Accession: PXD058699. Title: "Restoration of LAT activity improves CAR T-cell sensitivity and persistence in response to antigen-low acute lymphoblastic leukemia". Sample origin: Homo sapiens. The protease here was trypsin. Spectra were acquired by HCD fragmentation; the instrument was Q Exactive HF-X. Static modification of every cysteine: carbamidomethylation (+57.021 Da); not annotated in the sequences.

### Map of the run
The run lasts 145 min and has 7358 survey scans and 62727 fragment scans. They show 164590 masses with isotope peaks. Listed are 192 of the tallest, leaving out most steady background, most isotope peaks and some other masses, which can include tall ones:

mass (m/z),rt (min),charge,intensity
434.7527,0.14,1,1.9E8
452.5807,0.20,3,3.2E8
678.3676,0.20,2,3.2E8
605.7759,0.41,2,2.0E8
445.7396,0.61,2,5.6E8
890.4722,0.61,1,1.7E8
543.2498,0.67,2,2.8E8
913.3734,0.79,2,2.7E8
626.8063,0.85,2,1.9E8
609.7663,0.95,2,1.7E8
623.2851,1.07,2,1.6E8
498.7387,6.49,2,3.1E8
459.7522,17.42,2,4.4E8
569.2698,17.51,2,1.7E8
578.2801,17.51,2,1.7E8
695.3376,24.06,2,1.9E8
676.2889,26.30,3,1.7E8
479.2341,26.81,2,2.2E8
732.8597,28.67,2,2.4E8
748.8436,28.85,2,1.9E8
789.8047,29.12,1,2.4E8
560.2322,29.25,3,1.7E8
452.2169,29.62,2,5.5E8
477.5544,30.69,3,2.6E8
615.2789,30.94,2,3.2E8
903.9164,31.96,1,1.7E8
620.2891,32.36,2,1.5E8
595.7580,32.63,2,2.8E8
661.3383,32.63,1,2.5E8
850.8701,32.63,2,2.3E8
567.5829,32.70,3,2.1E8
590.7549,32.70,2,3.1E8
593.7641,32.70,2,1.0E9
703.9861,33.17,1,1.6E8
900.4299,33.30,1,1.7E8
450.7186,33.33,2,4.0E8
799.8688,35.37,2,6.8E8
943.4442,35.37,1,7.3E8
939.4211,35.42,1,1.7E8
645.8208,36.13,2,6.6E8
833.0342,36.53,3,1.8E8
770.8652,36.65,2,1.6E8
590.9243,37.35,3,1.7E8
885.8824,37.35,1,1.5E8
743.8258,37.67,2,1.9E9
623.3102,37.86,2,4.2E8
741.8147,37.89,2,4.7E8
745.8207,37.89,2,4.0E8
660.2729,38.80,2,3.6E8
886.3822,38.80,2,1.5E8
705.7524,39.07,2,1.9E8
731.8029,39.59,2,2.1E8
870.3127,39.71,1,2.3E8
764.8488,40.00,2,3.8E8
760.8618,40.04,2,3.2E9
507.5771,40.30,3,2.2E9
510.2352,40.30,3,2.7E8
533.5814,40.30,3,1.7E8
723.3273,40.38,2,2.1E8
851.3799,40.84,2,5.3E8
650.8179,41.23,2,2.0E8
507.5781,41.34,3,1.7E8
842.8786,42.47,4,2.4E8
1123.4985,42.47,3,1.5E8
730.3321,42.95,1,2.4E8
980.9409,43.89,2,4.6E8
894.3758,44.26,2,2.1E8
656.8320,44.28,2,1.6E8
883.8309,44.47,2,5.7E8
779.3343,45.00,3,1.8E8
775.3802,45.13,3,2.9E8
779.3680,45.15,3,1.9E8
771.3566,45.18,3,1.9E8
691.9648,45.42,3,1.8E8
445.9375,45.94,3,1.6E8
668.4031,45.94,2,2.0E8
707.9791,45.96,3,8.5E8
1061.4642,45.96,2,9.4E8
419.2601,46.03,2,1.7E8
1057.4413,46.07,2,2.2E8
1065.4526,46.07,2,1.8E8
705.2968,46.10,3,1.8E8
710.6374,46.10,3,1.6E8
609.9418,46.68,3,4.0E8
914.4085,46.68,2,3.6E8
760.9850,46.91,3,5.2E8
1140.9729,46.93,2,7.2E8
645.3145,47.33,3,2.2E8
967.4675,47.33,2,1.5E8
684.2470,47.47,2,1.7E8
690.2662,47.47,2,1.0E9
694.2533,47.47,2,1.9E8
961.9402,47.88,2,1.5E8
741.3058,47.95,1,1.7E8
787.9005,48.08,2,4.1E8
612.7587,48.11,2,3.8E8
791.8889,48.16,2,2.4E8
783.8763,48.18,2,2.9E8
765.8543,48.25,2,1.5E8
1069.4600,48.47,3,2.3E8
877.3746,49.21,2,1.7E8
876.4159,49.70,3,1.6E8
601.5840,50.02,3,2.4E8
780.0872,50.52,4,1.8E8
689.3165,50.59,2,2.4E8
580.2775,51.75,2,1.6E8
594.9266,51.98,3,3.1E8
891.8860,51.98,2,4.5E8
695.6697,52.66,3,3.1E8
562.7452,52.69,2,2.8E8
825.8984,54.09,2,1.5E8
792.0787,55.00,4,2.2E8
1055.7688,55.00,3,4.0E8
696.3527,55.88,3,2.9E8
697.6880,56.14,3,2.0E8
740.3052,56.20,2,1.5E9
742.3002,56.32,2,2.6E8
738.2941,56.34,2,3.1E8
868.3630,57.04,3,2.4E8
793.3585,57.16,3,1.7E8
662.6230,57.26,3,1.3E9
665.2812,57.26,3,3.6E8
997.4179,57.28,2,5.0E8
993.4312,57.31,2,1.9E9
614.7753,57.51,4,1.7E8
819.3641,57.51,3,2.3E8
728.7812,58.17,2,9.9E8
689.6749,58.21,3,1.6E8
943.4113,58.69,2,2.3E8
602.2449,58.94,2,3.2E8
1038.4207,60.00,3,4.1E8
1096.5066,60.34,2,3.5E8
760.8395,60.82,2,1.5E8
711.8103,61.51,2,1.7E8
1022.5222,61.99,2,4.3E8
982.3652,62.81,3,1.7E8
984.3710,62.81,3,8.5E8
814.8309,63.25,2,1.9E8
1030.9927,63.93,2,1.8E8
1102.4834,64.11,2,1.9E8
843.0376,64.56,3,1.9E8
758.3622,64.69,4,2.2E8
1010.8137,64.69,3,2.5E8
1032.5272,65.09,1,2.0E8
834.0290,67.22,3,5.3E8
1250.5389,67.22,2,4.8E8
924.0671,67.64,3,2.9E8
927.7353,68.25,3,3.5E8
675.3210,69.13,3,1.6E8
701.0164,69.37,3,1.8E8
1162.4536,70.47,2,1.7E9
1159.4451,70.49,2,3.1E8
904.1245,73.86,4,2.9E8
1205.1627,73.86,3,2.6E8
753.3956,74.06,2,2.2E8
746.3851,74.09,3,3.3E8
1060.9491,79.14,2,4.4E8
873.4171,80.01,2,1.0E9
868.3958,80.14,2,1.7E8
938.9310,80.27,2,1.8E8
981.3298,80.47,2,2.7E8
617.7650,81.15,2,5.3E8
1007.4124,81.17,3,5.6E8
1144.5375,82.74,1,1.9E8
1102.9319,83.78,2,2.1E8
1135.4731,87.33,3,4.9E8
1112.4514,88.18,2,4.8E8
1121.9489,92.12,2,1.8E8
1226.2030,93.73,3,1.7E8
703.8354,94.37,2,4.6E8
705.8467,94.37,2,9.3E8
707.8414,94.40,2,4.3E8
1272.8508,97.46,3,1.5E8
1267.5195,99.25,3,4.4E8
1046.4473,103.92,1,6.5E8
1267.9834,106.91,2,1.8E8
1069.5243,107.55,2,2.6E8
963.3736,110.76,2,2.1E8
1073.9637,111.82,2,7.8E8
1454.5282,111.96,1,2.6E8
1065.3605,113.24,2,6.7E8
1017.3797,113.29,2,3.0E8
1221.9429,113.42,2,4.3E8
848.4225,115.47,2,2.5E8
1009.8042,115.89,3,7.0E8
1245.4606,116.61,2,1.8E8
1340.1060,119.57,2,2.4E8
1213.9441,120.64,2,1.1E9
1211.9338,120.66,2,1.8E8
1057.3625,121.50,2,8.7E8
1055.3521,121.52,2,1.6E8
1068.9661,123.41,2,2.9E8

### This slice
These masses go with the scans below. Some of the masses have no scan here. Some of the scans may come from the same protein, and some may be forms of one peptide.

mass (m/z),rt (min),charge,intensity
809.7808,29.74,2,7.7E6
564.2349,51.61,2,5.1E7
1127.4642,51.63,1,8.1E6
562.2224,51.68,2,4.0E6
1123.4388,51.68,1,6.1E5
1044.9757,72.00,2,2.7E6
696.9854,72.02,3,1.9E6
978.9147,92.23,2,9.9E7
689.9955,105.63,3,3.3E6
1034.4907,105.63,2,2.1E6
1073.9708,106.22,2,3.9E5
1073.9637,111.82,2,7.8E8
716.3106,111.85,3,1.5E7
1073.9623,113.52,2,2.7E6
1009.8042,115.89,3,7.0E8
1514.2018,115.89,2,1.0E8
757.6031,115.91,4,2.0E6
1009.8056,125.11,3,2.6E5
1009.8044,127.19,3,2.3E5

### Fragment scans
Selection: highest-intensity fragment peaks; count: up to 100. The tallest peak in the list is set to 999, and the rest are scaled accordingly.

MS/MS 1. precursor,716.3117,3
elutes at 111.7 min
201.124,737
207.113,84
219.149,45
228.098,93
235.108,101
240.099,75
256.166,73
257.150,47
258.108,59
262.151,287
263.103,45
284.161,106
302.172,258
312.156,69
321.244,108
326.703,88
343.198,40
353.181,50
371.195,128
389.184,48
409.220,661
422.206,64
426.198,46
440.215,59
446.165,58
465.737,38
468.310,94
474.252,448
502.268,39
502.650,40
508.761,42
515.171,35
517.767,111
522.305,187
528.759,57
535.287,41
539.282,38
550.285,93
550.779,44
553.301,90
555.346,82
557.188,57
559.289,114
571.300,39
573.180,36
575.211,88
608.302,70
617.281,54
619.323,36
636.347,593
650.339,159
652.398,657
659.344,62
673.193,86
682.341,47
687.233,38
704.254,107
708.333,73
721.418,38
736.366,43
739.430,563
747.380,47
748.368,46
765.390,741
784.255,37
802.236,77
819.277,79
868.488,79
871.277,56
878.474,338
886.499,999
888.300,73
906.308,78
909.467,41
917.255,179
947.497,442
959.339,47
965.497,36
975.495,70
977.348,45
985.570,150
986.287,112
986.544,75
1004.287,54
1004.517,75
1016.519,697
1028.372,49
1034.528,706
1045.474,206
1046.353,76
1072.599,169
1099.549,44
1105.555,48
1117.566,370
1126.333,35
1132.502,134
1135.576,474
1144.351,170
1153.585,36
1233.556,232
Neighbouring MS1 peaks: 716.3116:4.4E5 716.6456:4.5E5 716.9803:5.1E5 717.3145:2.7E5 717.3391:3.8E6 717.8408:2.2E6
Peptide call: FDS[Phospho]NEEDSASVFSPSFGLK[Label:2H(4)] 0.99
Protein: DNA topoisomerase 2-beta (TOP2B, Q02880)
Fragment matches: 235.11 a2; 263.10 b2; 321.24 y3; 326.70 y6(2+); 389.18 int PSFG; 446.17 b4-H3PO4; 468.31 y4; 502.27 int PSFGL; 555.35 y5; 575.21 b5-H3PO4; 652.40 y6; 673.19 b5; 704.25 b6-H3PO4; 721.42 y7-H2O; 739.43 y7; 802.24 b6; 819.28 b7-H3PO4; 868.49 y8-H2O; 886.50 y8; 906.31 b8-H3PO4; 917.26 b7; 977.35 b9-H3PO4; 985.57 y9; 986.29 b8-H2O; 1004.29 b8; 1072.60 y10; 1144.35 b10-H2O

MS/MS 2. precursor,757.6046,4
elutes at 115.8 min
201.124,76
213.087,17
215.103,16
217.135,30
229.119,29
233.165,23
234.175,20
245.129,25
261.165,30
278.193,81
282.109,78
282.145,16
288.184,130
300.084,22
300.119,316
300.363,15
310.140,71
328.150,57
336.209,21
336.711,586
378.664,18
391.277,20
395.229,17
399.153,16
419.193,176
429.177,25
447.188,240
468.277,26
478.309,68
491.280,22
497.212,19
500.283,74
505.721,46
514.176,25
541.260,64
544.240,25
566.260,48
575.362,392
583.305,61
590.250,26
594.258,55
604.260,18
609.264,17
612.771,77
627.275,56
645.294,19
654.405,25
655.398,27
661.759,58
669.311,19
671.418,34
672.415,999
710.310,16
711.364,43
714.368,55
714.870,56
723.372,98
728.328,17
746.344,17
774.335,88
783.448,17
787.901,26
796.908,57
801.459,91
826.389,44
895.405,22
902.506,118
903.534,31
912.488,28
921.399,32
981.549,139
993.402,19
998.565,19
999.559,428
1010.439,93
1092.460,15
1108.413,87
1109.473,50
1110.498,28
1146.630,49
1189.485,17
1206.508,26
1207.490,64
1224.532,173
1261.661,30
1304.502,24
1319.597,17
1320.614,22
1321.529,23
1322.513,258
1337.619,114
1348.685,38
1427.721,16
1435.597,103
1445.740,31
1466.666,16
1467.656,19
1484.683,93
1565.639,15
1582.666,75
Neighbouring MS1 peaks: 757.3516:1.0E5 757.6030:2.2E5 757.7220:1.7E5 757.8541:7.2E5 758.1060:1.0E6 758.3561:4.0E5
Peptide call: K[Label:2H(4)]TSFDQDS[Phospho]DVDIFPSDFPTEPPSLPR[Label:13C(6)] 0.99
Protein: DNA topoisomerase 2-beta (TOP2B, Q02880)
Fragment matches: 201.12 int SL; 215.10 int DV; 217.14 int FP-CO; 229.12 int DI; 234.18 b2; 245.13 int FP; 261.17 y2-NH3; 278.19 y2; 282.11 int PSD-H2O; 282.15 int PPS; 288.18 y5(2+); 300.12 int PSD; 310.14 int PTE-H2O; 328.15 int PTE; 336.71 y6(2+); 391.28 y3; 395.23 int PPSL; 447.19 int FPSD; 468.28 b4; 478.31 y4; 491.28 y9-H2O(2+); 500.28 y9(2+); 505.72 b9-H3PO4(2+); 544.24 int PSDFP; 575.36 y5; 583.31 b5; 612.77 b11-H3PO4(2+); 645.29 int PSDFPT; 654.41 y6-H2O; 661.76 b11(2+); 669.31 b12-H3PO4(2+); 672.42 y6; 711.36 b6; 714.37 y13-H2O(2+); 714.87 y13-H2O(2+) M+1; 723.37 y13(2+); 783.45 y7-H2O; 787.90 y14-H2O(2+); 796.91 y14(2+); 801.46 y7; 826.39 b7; 895.41 b8-H3PO4; 902.51 y8; 981.55 y9-H2O; 999.56 y9; 1010.44 b9-H3PO4; 1108.41 b9; 1146.63 y10; 1189.49 b10-H2O; 1207.49 b10; 1224.53 b11-H3PO4; 1261.66 y11; 1304.50 b11-H2O; 1322.51 b11; 1337.62 b12-H3PO4; 1348.69 y12; 1427.72 y13-H2O; 1435.60 b12; 1445.74 y13; 1484.68 b13-H3PO4; 1565.64 b13-NH3; 1582.67 b13

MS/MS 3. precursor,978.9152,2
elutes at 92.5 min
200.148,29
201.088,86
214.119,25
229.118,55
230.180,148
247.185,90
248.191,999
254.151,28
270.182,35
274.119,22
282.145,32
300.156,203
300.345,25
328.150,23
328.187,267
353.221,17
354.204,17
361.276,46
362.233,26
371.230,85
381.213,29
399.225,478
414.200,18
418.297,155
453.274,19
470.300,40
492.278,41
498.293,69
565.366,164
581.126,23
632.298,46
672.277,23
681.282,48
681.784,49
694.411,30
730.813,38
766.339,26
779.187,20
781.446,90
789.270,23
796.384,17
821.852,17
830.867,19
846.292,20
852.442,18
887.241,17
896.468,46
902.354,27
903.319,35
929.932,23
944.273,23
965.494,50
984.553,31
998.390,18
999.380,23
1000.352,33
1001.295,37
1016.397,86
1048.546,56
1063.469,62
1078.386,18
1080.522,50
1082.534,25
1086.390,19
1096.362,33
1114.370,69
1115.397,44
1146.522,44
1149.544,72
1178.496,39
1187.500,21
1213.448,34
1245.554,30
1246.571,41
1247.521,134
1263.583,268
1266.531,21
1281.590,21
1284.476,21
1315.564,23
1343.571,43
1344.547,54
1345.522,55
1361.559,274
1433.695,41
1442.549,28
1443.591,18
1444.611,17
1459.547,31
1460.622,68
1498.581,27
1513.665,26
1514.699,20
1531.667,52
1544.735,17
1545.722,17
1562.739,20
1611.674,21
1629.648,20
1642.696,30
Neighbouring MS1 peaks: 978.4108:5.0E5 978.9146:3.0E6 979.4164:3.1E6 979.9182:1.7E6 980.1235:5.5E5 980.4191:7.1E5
Peptide call: VVEAVNS[Phospho]DS[Phospho]DSEFGIPK[Label:2H(4)] 0.98
Protein: DNA topoisomerase 2-beta (TOP2B, Q02880)
Fragment matches: 201.09 int EA; 214.12 int VN; 229.12 int VE; 230.18 y2-H2O; 248.19 y2; 282.15 int VEA-H2O; 300.16 int VEA; 328.19 b3; 361.28 y3; 371.23 a4; 381.21 b4-H2O; 399.23 b4; 414.20 int EAVN; 418.30 y4; 470.30 a5; 498.29 b5; 565.37 y5; 681.28 y12-H3PO4(2+); 681.78 y12-H3PO4(2+) M+1; 694.41 y6; 730.81 y13-H3PO4(2+); 766.34 y14-H3PO4(2+); 781.45 y7; 796.38 b8-H3PO4; 896.47 y8; 929.93 precursor-H3PO4(2+); 965.49 y9-H3PO4; 1063.47 y9; 1080.52 y10-H3PO4; 1178.50 y10; 1247.52 y11-H3PO4; 1361.56 y12-H3PO4; 1459.55 y12; 1460.62 y13-H3PO4; 1498.58 b14-H3PO4; 1531.67 y14-H3PO4; 1611.67 b15-H3PO4; 1629.65 y14

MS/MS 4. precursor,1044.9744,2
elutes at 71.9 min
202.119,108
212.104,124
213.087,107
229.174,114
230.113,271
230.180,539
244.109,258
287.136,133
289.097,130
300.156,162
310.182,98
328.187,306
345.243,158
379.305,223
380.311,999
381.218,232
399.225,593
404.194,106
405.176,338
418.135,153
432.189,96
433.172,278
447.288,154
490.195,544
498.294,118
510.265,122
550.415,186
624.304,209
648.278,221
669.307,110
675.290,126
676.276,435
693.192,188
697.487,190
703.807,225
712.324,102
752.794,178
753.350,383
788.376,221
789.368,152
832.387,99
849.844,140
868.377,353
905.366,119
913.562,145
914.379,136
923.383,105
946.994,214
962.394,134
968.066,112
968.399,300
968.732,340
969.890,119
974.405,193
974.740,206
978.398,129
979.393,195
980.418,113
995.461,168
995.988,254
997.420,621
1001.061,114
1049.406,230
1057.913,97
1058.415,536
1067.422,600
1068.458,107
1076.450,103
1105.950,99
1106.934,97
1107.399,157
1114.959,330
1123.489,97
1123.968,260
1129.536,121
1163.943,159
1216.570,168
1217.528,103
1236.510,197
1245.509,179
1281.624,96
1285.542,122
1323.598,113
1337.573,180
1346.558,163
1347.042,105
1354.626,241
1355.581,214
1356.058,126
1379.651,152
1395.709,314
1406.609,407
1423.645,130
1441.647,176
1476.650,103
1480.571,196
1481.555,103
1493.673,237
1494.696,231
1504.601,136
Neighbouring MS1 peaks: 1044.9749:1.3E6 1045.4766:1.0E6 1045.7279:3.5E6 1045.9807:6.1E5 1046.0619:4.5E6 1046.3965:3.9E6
Compared with scan 3, the neutral mass is about 132.12 Da heavier. The peaks in common include that scan's b3, b4 and b5. Moved by the same mass: that scan's y2 to 380.31 (y3 here), y4 to 550.42 (y5 here), y5 to 697.49 (y6 here), y7 to 913.56 (y8 here).
Peptide call: VVEAVNS[Phospho]DS[Phospho]DSEFGIPK[Label:2H(4)]K[Label:2H(4)] 0.95
Protein: DNA topoisomerase 2-beta (TOP2B, Q02880)
Fragment matches: 328.19 b3; 380.31 y3; 381.22 b4-H2O; 399.23 b4; 498.29 b5; 550.42 y5; 697.49 y6; 832.39 y15-H3PO4(2+); 913.56 y8; 995.99 precursor-H3PO4(2+); 1493.67 y13-H3PO4

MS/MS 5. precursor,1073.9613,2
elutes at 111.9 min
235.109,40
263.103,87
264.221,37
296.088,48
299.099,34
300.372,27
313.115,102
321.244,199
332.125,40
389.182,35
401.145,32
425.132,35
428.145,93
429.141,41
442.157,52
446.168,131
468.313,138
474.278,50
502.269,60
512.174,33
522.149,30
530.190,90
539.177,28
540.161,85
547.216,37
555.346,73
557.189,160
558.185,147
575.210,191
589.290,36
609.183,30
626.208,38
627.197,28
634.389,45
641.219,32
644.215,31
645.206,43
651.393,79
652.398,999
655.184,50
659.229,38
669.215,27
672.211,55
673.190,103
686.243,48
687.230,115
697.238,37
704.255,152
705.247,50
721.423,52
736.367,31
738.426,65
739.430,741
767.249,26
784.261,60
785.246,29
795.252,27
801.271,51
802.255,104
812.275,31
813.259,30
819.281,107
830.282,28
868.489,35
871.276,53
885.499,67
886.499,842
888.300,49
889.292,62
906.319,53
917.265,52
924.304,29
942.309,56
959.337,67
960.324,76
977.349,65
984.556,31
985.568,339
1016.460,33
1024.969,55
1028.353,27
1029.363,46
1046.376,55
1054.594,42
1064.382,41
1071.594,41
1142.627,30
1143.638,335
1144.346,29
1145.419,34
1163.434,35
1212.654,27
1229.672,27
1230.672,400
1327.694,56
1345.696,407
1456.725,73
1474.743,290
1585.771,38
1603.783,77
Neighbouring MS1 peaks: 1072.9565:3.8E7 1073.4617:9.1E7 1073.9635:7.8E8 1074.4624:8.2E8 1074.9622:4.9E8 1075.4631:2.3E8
Same neutral mass as scan 1, at another charge and at about the same time. Recurring here: scan 1's b7, y3, y4, y5, y6, y7, y8 and y9.
Peptide call: FDS[Phospho]NEEDSASVFSPSFGLK[Label:2H(4)] 0.99
Protein: DNA topoisomerase 2-beta (TOP2B, Q02880)
Fragment matches: 235.11 a2; 263.10 b2; 264.22 y2; 321.24 y3; 332.13 b3-H3PO4; 389.18 int PSFG; 446.17 b4-H3PO4; 468.31 y4; 502.27 int PSFGL; 555.35 y5; 575.21 b5-H3PO4; 634.39 y6-H2O; 652.40 y6; 673.19 b5; 704.26 b6-H3PO4; 721.42 y7-H2O; 739.43 y7; 819.28 b7-H3PO4; 868.49 y8-H2O; 886.50 y8; 906.32 b8-H3PO4; 917.27 b7; 977.35 b9-H3PO4; 985.57 y9; 1024.97 precursor-H3PO4(2+); 1054.59 y10-H2O; 1064.38 b10-H3PO4; 1143.64 y11; 1144.35 b10-H2O; 1212.65 y12-H2O; 1230.67 y12; 1327.69 y13-H2O; 1345.70 y13; 1456.73 y14-H2O; 1474.74 y14; 1585.77 y15-H2O; 1603.78 y15

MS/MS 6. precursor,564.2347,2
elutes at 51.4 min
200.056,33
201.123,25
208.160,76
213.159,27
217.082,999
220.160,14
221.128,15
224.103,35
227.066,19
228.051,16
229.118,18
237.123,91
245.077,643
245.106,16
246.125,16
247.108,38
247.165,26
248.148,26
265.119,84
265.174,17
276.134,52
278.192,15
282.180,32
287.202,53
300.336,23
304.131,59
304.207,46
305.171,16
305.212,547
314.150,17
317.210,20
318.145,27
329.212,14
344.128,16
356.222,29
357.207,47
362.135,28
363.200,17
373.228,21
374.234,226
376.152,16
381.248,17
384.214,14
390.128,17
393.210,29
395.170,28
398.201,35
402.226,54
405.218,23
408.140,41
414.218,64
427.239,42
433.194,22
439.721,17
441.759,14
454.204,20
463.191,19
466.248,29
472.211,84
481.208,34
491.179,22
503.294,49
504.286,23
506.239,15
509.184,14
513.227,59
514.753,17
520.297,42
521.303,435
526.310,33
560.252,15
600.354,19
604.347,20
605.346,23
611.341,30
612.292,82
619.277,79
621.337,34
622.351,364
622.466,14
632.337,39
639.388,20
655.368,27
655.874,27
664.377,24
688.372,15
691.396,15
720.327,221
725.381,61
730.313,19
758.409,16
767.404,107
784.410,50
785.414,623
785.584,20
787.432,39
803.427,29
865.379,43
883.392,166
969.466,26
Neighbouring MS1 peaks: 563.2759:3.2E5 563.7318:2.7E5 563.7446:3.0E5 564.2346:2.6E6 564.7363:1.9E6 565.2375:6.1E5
Peptide call: DEYTFS[Phospho]PGK[Label:2H(4)] 0.99
Protein: DNA topoisomerase 2-beta (TOP2B, Q02880)
Fragment matches: 208.16 y2; 217.08 a2; 227.07 b2-H2O; 237.12 int YT-CO; 245.08 b2; 247.11 int YT-H2O; 265.12 int YT; 287.20 y3-H2O; 305.21 y3; 374.23 y4-H3PO4; 390.13 b3-H2O; 393.21 y7-H3PO4(2+); 408.14 b3; 433.19 y7-H2O(2+); 454.20 y4-H2O; 472.21 y4; 491.18 b4-H2O; 509.18 b4; 521.30 y5-H3PO4; 619.28 y5; 622.35 y6-H3PO4; 720.33 y6; 785.41 y7-H3PO4; 865.38 y7-H2O; 883.39 y7

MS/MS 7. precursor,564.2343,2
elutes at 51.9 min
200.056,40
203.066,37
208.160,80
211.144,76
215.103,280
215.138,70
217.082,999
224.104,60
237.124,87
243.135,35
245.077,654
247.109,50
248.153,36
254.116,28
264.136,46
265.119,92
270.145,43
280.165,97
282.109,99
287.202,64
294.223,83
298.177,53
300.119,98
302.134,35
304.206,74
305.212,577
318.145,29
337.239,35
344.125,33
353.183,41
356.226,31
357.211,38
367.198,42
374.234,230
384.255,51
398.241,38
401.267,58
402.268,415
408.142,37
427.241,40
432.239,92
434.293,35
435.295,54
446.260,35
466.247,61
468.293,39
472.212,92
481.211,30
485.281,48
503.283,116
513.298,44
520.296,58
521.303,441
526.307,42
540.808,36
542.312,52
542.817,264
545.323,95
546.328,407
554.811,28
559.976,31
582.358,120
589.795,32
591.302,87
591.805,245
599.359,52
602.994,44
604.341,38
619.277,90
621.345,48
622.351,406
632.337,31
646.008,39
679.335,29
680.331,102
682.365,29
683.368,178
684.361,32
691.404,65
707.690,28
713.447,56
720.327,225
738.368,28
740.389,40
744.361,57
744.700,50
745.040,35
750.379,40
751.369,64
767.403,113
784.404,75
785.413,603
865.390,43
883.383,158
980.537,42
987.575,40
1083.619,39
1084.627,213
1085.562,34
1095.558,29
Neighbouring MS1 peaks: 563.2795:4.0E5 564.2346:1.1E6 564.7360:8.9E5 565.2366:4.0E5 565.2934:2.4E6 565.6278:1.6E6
The same precursor as scan 6 and at about the same time. The peaks in common include that scan's b2, b3, y2, y3, y4, y5, y6 and y7.
Peptide call: DEYTFS[Phospho]PGK[Label:2H(4)] 0.99
Protein: DNA topoisomerase 2-beta (TOP2B, Q02880)
Fragment matches: 208.16 y2; 217.08 a2; 237.12 int YT-CO; 245.08 b2; 247.11 int YT-H2O; 265.12 int YT; 287.20 y3-H2O; 305.21 y3; 374.23 y4-H3PO4; 408.14 b3; 472.21 y4; 521.30 y5-H3PO4; 619.28 y5; 622.35 y6-H3PO4; 720.33 y6; 785.41 y7-H3PO4; 883.38 y7

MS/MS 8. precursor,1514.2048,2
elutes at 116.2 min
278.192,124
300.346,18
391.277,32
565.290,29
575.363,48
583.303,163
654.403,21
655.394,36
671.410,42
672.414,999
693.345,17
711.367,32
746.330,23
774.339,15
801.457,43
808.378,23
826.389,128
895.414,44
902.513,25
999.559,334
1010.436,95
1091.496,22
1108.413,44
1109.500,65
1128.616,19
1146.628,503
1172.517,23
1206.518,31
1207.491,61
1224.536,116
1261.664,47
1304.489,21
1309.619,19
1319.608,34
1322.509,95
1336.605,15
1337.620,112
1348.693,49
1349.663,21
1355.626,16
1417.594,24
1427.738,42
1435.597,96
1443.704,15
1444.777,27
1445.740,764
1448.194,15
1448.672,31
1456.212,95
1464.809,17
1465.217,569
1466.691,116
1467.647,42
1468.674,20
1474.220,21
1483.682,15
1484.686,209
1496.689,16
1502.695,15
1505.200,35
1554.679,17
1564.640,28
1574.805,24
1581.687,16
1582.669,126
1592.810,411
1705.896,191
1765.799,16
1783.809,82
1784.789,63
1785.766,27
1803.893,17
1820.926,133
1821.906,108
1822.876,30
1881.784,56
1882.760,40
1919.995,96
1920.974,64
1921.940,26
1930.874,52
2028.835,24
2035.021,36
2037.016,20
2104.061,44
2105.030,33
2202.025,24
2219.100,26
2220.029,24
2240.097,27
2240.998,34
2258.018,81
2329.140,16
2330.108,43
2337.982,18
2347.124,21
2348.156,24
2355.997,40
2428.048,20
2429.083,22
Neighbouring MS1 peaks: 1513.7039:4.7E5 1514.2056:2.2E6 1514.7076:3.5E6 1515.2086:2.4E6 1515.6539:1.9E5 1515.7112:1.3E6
Same neutral mass as scan 2, at another charge and at about the same time. The peaks in common include that scan's y6, y7, y8, y9, y10, y11, y12 and y13.
Peptide call: K[Label:2H(4)]TSFDQDS[Phospho]DVDIFPSDFPTEPPSLPR[Label:13C(6)] 0.99
Protein: DNA topoisomerase 2-beta (TOP2B, Q02880)
Fragment matches: 278.19 y2; 391.28 y3; 565.29 b5-H2O; 575.36 y5; 583.30 b5; 654.40 y6-H2O; 655.39 y6-NH3; 672.41 y6; 693.35 b6-H2O; 711.37 b6; 801.46 y7; 808.38 b7-H2O; 826.39 b7; 895.41 b8-H3PO4; 902.51 y8; 999.56 y9; 1010.44 b9-H3PO4; 1108.41 b9; 1109.50 b10-H3PO4; 1128.62 y10-H2O; 1146.63 y10; 1207.49 b10; 1224.54 b11-H3PO4; 1261.66 y11; 1304.49 b11-H2O; 1322.51 b11; 1337.62 b12-H3PO4; 1348.69 y12; 1417.59 b12-H2O; 1427.74 y13-H2O; 1435.60 b12; 1445.74 y13; 1465.22 precursor-H3PO4(2+); 1484.69 b13-H3PO4; 1505.20 precursor-H2O(2+); 1554.68 a13; 1564.64 b13-H2O; 1574.81 y14-H2O; 1582.67 b13; 1592.81 y14; 1705.90 y15; 1783.81 b16-H3PO4; 1803.89 y16-NH3; 1820.93 y16; 1881.78 b16; 1920.00 y17; 1930.87 b17-H3PO4; 2028.84 b17; 2035.02 y18; 2104.06 y19-H3PO4; 2202.03 y19; 2258.02 b20-H3PO4; 2337.98 b20-H2O; 2347.12 y21-H3PO4; 2356.00 b20; 2428.05 y21-NH3

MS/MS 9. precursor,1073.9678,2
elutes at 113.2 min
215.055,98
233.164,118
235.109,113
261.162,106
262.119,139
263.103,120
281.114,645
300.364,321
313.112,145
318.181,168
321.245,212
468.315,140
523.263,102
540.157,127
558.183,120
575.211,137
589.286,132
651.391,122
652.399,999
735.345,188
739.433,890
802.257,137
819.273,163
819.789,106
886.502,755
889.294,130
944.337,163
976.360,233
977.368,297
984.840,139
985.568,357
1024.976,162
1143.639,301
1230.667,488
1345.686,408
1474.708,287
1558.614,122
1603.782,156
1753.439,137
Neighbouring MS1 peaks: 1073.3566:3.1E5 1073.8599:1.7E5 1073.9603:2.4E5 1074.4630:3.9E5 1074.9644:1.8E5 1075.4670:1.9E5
Same neutral mass as scan 1, in a different charge state. Shared peaks include that scan's b2, y3, y4, y6, y7, y8 and y9.
Peptide call: FDS[Phospho]NEEDSASVFSPSFGLK[Label:2H(4)] 0.99
Protein: DNA topoisomerase 2-beta (TOP2B, Q02880)
Fragment matches: 235.11 a2; 263.10 b2; 318.18 int FGL; 321.25 y3; 468.32 y4; 575.21 b5-H3PO4; 652.40 y6; 739.43 y7; 819.27 b7-H3PO4; 886.50 y8; 977.37 b9-H3PO4; 985.57 y9; 1024.98 precursor-H3PO4(2+); 1143.64 y11; 1230.67 y12; 1345.69 y13; 1603.78 y15

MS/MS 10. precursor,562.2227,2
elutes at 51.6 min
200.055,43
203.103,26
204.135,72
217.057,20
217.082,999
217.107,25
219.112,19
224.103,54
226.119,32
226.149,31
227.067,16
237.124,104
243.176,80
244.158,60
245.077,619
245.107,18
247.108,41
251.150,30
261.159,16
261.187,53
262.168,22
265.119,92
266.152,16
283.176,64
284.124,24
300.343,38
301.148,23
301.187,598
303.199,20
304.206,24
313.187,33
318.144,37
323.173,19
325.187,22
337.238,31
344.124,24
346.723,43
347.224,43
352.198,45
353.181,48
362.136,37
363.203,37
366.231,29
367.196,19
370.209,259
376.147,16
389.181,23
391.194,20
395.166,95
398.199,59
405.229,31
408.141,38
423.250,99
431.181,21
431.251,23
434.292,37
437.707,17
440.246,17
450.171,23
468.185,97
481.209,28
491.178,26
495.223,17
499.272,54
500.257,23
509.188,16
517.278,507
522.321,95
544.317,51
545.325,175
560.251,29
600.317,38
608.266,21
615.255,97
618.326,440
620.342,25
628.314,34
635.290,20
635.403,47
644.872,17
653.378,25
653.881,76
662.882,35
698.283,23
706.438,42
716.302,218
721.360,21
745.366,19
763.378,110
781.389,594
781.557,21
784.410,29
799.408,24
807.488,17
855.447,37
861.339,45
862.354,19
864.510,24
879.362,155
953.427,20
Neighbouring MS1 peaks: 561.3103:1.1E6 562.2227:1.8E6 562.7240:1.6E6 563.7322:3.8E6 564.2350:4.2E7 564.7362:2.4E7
Compared with scan 7, this peptide measures about 4.02 Da lighter. The peaks in common include that scan's b2 and b3. Shifted by that mass: scan 7's y2 to 204.14, y3 to 301.19, y4 to 468.19, y5 to 615.26, y6 to 716.30.
Peptide call: DEYTFS[Phospho]PGK 0.99
Protein: DNA topoisomerase 2-beta (TOP2B, Q02880)
Fragment matches: 204.14 y2; 217.08 a2; 227.07 b2-H2O; 237.12 int YT-CO; 245.08 b2; 247.11 int YT-H2O; 265.12 int YT; 283.18 y3-H2O; 301.19 y3; 370.21 y4-H3PO4; 391.19 y7-H3PO4(2+); 408.14 b3; 431.18 y7-H2O(2+); 450.17 y4-H2O; 468.19 y4; 491.18 b4-H2O; 509.19 b4; 517.28 y5-H3PO4; 615.26 y5; 618.33 y6-H3PO4; 716.30 y6; 781.39 y7-H3PO4; 879.36 y7

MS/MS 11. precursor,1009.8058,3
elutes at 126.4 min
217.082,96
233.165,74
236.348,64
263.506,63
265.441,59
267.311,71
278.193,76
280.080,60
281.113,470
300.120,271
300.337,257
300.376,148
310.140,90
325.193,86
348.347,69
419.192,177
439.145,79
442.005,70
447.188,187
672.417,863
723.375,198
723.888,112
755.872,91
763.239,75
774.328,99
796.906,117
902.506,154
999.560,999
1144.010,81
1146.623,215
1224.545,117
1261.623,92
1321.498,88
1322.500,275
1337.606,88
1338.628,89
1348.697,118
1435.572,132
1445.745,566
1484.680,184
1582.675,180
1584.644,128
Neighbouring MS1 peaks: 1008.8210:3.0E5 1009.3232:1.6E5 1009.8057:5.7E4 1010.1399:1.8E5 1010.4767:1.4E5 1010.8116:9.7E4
Peptide call: K[Label:2H(4)]TS[Phospho]FDQDSDVDIFPSDFPTEPPSLPR[Label:13C(6)] 0.35; or K[Label:2H(4)]TSFDQDS[Phospho]DVDIFPSDFPTEPPSLPR[Label:13C(6)] 0.30; or K[Label:2H(4)]T[Phospho]SFDQDSDVDIFPSDFPTEPPSLPR[Label:13C(6)] 0.20
Protein: DNA topoisomerase 2-beta (TOP2B, Q02880)
Fragment matches for the first candidate: 278.19 y2; 300.12 int PSD; 447.19 int FPSD; 672.42 y6; 723.38 y13(2+); 796.91 y14(2+); 902.51 y8; 999.56 y9; 1146.62 y10; 1224.55 b11-H3PO4; 1322.50 b11; 1337.61 b12-H3PO4; 1348.70 y12; 1435.57 b12; 1445.75 y13; 1484.68 b13-H3PO4; 1582.68 b13

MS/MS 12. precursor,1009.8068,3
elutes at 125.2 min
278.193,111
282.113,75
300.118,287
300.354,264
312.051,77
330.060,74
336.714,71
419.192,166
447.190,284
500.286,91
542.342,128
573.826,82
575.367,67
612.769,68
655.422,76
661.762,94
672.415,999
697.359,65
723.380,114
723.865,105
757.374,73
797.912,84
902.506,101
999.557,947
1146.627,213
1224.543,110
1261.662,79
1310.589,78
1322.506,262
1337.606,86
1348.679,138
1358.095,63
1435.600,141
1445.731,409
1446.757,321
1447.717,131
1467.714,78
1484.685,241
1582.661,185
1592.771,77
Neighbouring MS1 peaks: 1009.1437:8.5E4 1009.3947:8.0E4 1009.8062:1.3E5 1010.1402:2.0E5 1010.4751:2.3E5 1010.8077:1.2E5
Peptide call: K[Label:2H(4)]TS[Phospho]FDQDSDVDIFPSDFPTEPPSLPR[Label:13C(6)] 0.40; or K[Label:2H(4)]TSFDQDS[Phospho]DVDIFPSDFPTEPPSLPR[Label:13C(6)] 0.30; or K[Label:2H(4)]T[Phospho]SFDQDSDVDIFPSDFPTEPPSLPR[Label:13C(6)] 0.20
Protein: DNA topoisomerase 2-beta (TOP2B, Q02880)
Fragment matches for the first candidate: 278.19 y2; 300.12 int PSD; 336.71 y6(2+); 447.19 int FPSD; 500.29 y9(2+); 573.83 y10(2+); 575.37 y5; 612.77 b11-H3PO4(2+); 661.76 b11(2+); 672.42 y6; 723.38 y13(2+); 902.51 y8; 999.56 y9; 1146.63 y10; 1224.54 b11-H3PO4; 1261.66 y11; 1322.51 b11; 1337.61 b12-H3PO4; 1348.68 y12; 1435.60 b12; 1445.73 y13; 1484.69 b13-H3PO4; 1582.66 b13

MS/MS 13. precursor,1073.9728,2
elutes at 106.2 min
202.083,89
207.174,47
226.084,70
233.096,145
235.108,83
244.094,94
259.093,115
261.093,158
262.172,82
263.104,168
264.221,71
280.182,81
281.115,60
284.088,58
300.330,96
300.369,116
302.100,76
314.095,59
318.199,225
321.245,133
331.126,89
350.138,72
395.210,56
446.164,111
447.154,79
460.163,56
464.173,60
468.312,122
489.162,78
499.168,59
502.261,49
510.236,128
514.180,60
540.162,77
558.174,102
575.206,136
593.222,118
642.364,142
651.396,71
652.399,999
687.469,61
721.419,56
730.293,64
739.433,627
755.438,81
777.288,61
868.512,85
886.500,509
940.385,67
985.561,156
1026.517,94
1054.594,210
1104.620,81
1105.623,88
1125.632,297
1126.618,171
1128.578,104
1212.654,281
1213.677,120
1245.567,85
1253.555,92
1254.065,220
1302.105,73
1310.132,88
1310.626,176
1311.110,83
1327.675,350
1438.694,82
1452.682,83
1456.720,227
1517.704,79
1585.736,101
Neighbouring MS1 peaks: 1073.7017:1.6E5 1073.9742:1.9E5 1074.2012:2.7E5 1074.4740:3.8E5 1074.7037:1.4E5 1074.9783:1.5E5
Same precursor as scan 9, but 7 min earlier. A modification may sit on another residue here, which would move the fragments between the two sites. Shared peaks include that scan's b2, y3, y4, y6, y7, y8 and y9.
Peptide call: FDSNEEDSAS[Phospho]VFSPSFGLK[Label:2H(4)] 0.85; or something unlisted 0.15
Protein: DNA topoisomerase 2-beta (TOP2B, Q02880)
Fragment matches: 202.08 int SN; 226.08 int NE-H2O; 235.11 a2; 244.09 int NE; 259.09 int EE; 263.10 b2; 264.22 y2; 321.25 y3; 331.13 int SNE; 350.14 b3; 446.16 b4-H2O; 447.15 b4-NH3; 464.17 b4; 468.31 y4; 575.21 b5-H2O; 593.22 b5; 652.40 y6; 721.42 y7-H2O; 739.43 y7; 886.50 y8; 985.56 y9; 1054.59 y10-H3PO4; 1125.63 y11-H3PO4; 1212.65 y12-H3PO4; 1310.63 y12; 1327.68 y13-H3PO4; 1456.72 y14-H3PO4

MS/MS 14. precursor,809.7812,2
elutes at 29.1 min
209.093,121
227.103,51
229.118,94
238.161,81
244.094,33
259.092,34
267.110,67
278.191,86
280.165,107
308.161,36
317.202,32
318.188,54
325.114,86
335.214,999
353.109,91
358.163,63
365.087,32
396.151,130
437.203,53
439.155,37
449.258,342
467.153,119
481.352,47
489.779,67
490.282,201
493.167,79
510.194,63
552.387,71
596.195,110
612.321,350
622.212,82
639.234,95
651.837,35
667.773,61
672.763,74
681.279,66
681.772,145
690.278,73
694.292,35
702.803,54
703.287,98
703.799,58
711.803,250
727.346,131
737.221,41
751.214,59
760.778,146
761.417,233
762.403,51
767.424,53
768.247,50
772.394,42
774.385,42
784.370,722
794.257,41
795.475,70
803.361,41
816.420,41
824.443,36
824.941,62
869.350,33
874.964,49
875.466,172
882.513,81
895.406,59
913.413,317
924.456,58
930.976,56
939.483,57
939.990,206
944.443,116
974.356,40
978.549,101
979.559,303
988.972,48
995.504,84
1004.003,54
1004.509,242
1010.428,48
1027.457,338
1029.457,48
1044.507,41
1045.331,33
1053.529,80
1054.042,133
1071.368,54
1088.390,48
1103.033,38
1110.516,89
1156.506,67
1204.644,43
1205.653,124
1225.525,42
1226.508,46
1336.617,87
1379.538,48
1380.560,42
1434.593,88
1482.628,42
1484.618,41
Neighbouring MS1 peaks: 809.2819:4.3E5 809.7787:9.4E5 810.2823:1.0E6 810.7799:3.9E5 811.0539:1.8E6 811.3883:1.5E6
Peptide call: AS[Phospho]GS[Phospho]ENEGDYNPGR[Label:13C(6)] 0.99
Protein: DNA topoisomerase 2-beta (TOP2B, Q02880)
Fragment matches: 238.16 y2; 317.20 y3-H2O; 318.19 y3-NH3; 335.21 y3; 365.09 b4-H3PO4; 449.26 y4; 612.32 y5; 727.35 y6; 737.22 b7-H3PO4; 784.37 y7; 895.41 y8-H2O; 913.41 y8; 1010.43 y9-NH3; 1027.46 y9; 1156.51 y10; 1225.53 y11-H3PO4

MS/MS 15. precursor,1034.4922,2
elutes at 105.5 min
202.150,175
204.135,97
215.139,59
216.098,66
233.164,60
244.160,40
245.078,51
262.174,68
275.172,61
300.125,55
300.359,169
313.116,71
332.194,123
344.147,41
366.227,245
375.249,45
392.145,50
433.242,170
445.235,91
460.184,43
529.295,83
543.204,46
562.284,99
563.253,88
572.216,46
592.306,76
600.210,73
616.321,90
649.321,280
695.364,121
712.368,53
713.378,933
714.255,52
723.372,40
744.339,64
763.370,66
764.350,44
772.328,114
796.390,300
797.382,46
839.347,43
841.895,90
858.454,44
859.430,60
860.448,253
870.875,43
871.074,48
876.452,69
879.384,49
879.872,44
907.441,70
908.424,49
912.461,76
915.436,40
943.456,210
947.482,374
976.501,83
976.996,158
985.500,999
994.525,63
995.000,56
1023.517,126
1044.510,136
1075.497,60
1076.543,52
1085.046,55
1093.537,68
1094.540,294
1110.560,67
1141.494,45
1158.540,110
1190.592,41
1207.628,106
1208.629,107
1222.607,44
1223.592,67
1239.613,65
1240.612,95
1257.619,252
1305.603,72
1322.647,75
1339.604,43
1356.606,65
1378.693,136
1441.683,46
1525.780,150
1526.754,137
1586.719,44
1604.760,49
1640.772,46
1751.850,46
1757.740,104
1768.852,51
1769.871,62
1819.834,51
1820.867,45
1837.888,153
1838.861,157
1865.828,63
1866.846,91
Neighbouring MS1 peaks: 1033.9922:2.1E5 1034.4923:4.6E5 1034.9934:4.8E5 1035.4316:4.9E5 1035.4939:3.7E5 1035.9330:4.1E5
Peptide call: K[Label:2H(4)]S[Phospho]QDFGNLFSFPSYSQK[Label:2H(4)] 0.99
Protein: DNA topoisomerase 2-beta (TOP2B, Q02880)
Fragment matches: 202.15 b2-H3PO4; 216.10 int SQ; 262.17 y2-NH3; 300.13 b2; 366.23 y3; 445.24 b4-H3PO4; 529.30 y4; 543.20 b4; 592.31 b5-H3PO4; 616.32 y5; 649.32 b6-H3PO4; 695.36 y6-H2O; 713.38 y6; 763.37 y13(2+); 860.45 y7; 876.45 b8-H3PO4; 947.48 y8; 985.50 precursor-H3PO4(2+); 1023.52 b9-H3PO4; 1076.54 y9-H2O; 1094.54 y9; 1110.56 b10-H3PO4; 1190.59 y10-NH3; 1207.63 y10; 1208.63 y10 M+1; 1257.62 b11-H3PO4; 1378.69 y12; 1441.68 b13-H3PO4; 1525.78 y13; 1604.76 b14-H3PO4; 1640.77 y14; 1751.85 y15-NH3; 1768.85 y15; 1819.83 b16-H3PO4; 1837.89 y16-H3PO4

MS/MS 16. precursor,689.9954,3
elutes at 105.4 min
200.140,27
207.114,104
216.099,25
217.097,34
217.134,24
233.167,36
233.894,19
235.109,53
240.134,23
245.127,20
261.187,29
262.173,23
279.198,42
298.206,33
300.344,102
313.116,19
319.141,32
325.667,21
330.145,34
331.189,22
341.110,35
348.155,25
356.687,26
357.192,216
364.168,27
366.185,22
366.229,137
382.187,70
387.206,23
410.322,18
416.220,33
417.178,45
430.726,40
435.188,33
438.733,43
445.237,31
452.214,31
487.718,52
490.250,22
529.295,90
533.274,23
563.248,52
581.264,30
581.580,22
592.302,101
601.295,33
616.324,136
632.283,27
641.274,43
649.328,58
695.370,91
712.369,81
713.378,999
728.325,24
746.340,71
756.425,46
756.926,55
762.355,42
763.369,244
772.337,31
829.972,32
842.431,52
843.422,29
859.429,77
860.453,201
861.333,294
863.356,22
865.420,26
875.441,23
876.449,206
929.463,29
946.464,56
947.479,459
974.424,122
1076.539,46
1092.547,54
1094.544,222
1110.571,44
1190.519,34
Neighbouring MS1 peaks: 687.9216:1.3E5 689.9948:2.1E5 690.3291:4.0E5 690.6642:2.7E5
Same neutral mass as scan 15, in a different charge state and at about the same time. The peaks in common include that scan's y3, y4, y5, y6, y7, y8 and y9.
Peptide call: K[Label:2H(4)]S[Phospho]QDFGNLFSFPSYSQK[Label:2H(4)] 0.99
Protein: DNA topoisomerase 2-beta (TOP2B, Q02880)
Fragment matches: 207.11 int FS-CO; 216.10 int SQ; 217.10 int FS-H2O; 217.13 int FP-CO; 235.11 int FS; 245.13 int FP; 261.19 y2-H2O; 262.17 y2-NH3; 279.20 y2; 319.14 int FGN; 330.15 int PSY-H2O; 348.16 int PSY; 357.19 y6(2+); 366.23 y3; 382.19 b7-H3PO4(2+); 430.73 y7(2+); 435.19 int PSYS; 438.73 b8-H3PO4(2+); 445.24 b4-H3PO4; 487.72 b8(2+); 529.30 y4; 563.25 int PSYSQ; 592.30 b5-H3PO4; 616.32 y5; 649.33 b6-H3PO4; 695.37 y6-H2O; 713.38 y6; 763.37 b7-H3PO4; 842.43 y7-H2O; 843.42 y7-NH3; 860.45 y7; 861.33 b7; 876.45 b8-H3PO4; 929.46 y8-H2O; 947.48 y8; 974.42 b8; 1076.54 y9-H2O; 1094.54 y9; 1190.52 b10-H2O

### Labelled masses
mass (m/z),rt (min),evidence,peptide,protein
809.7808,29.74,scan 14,AS[Phospho]GS[Phospho]ENEGDYNPGR[Label:13C(6)],TOP2B
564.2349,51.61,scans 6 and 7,DEYTFS[Phospho]PGK[Label:2H(4)],TOP2B
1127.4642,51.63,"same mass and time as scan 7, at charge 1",DEYTFS[Phospho]PGK[Label:2H(4)],TOP2B
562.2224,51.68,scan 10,DEYTFS[Phospho]PGK,TOP2B
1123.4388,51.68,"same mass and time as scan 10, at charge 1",DEYTFS[Phospho]PGK,TOP2B
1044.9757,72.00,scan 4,VVEAVNS[Phospho]DS[Phospho]DSEFGIPK[Label:2H(4)]K[Label:2H(4)],TOP2B
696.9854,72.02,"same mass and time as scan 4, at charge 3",VVEAVNS[Phospho]DS[Phospho]DSEFGIPK[Label:2H(4)]K[Label:2H(4)],TOP2B
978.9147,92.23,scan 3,VVEAVNS[Phospho]DS[Phospho]DSEFGIPK[Label:2H(4)],TOP2B
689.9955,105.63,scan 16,K[Label:2H(4)]S[Phospho]QDFGNLFSFPSYSQK[Label:2H(4)],TOP2B
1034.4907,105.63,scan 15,K[Label:2H(4)]S[Phospho]QDFGNLFSFPSYSQK[Label:2H(4)],TOP2B
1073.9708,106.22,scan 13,FDSNEEDSAS[Phospho]VFSPSFGLK[Label:2H(4)],TOP2B
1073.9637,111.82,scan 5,FDS[Phospho]NEEDSASVFSPSFGLK[Label:2H(4)],TOP2B
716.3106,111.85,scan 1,FDS[Phospho]NEEDSASVFSPSFGLK[Label:2H(4)],TOP2B
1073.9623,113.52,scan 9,FDS[Phospho]NEEDSASVFSPSFGLK[Label:2H(4)],TOP2B
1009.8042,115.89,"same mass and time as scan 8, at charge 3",K[Label:2H(4)]TSFDQDS[Phospho]DVDIFPSDFPTEPPSLPR[Label:13C(6)],TOP2B
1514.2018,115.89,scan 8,K[Label:2H(4)]TSFDQDS[Phospho]DVDIFPSDFPTEPPSLPR[Label:13C(6)],TOP2B
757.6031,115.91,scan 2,K[Label:2H(4)]TSFDQDS[Phospho]DVDIFPSDFPTEPPSLPR[Label:13C(6)],TOP2B
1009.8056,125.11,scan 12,K[Label:2H(4)]TS[Phospho]FDQDSDVDIFPSDFPTEPPSLPR[Label:13C(6)] (site uncertain),TOP2B
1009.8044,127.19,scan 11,K[Label:2H(4)]TS[Phospho]FDQDSDVDIFPSDFPTEPPSLPR[Label:13C(6)] (site uncertain),TOP2B

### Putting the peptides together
- Scans 1, 2, 3, 4, 5, 6, 7, 8, 9, 10, 11, 12, 13, 14, 15 and 16: 7 peptides of DNA topoisomerase 2-beta (TOP2B, Q02880). These scans cover residues 1419-1427, 1440-1456, 1464-1482, 1516-1533, 1549-1562 and 1574-1599 of its 1626 residues.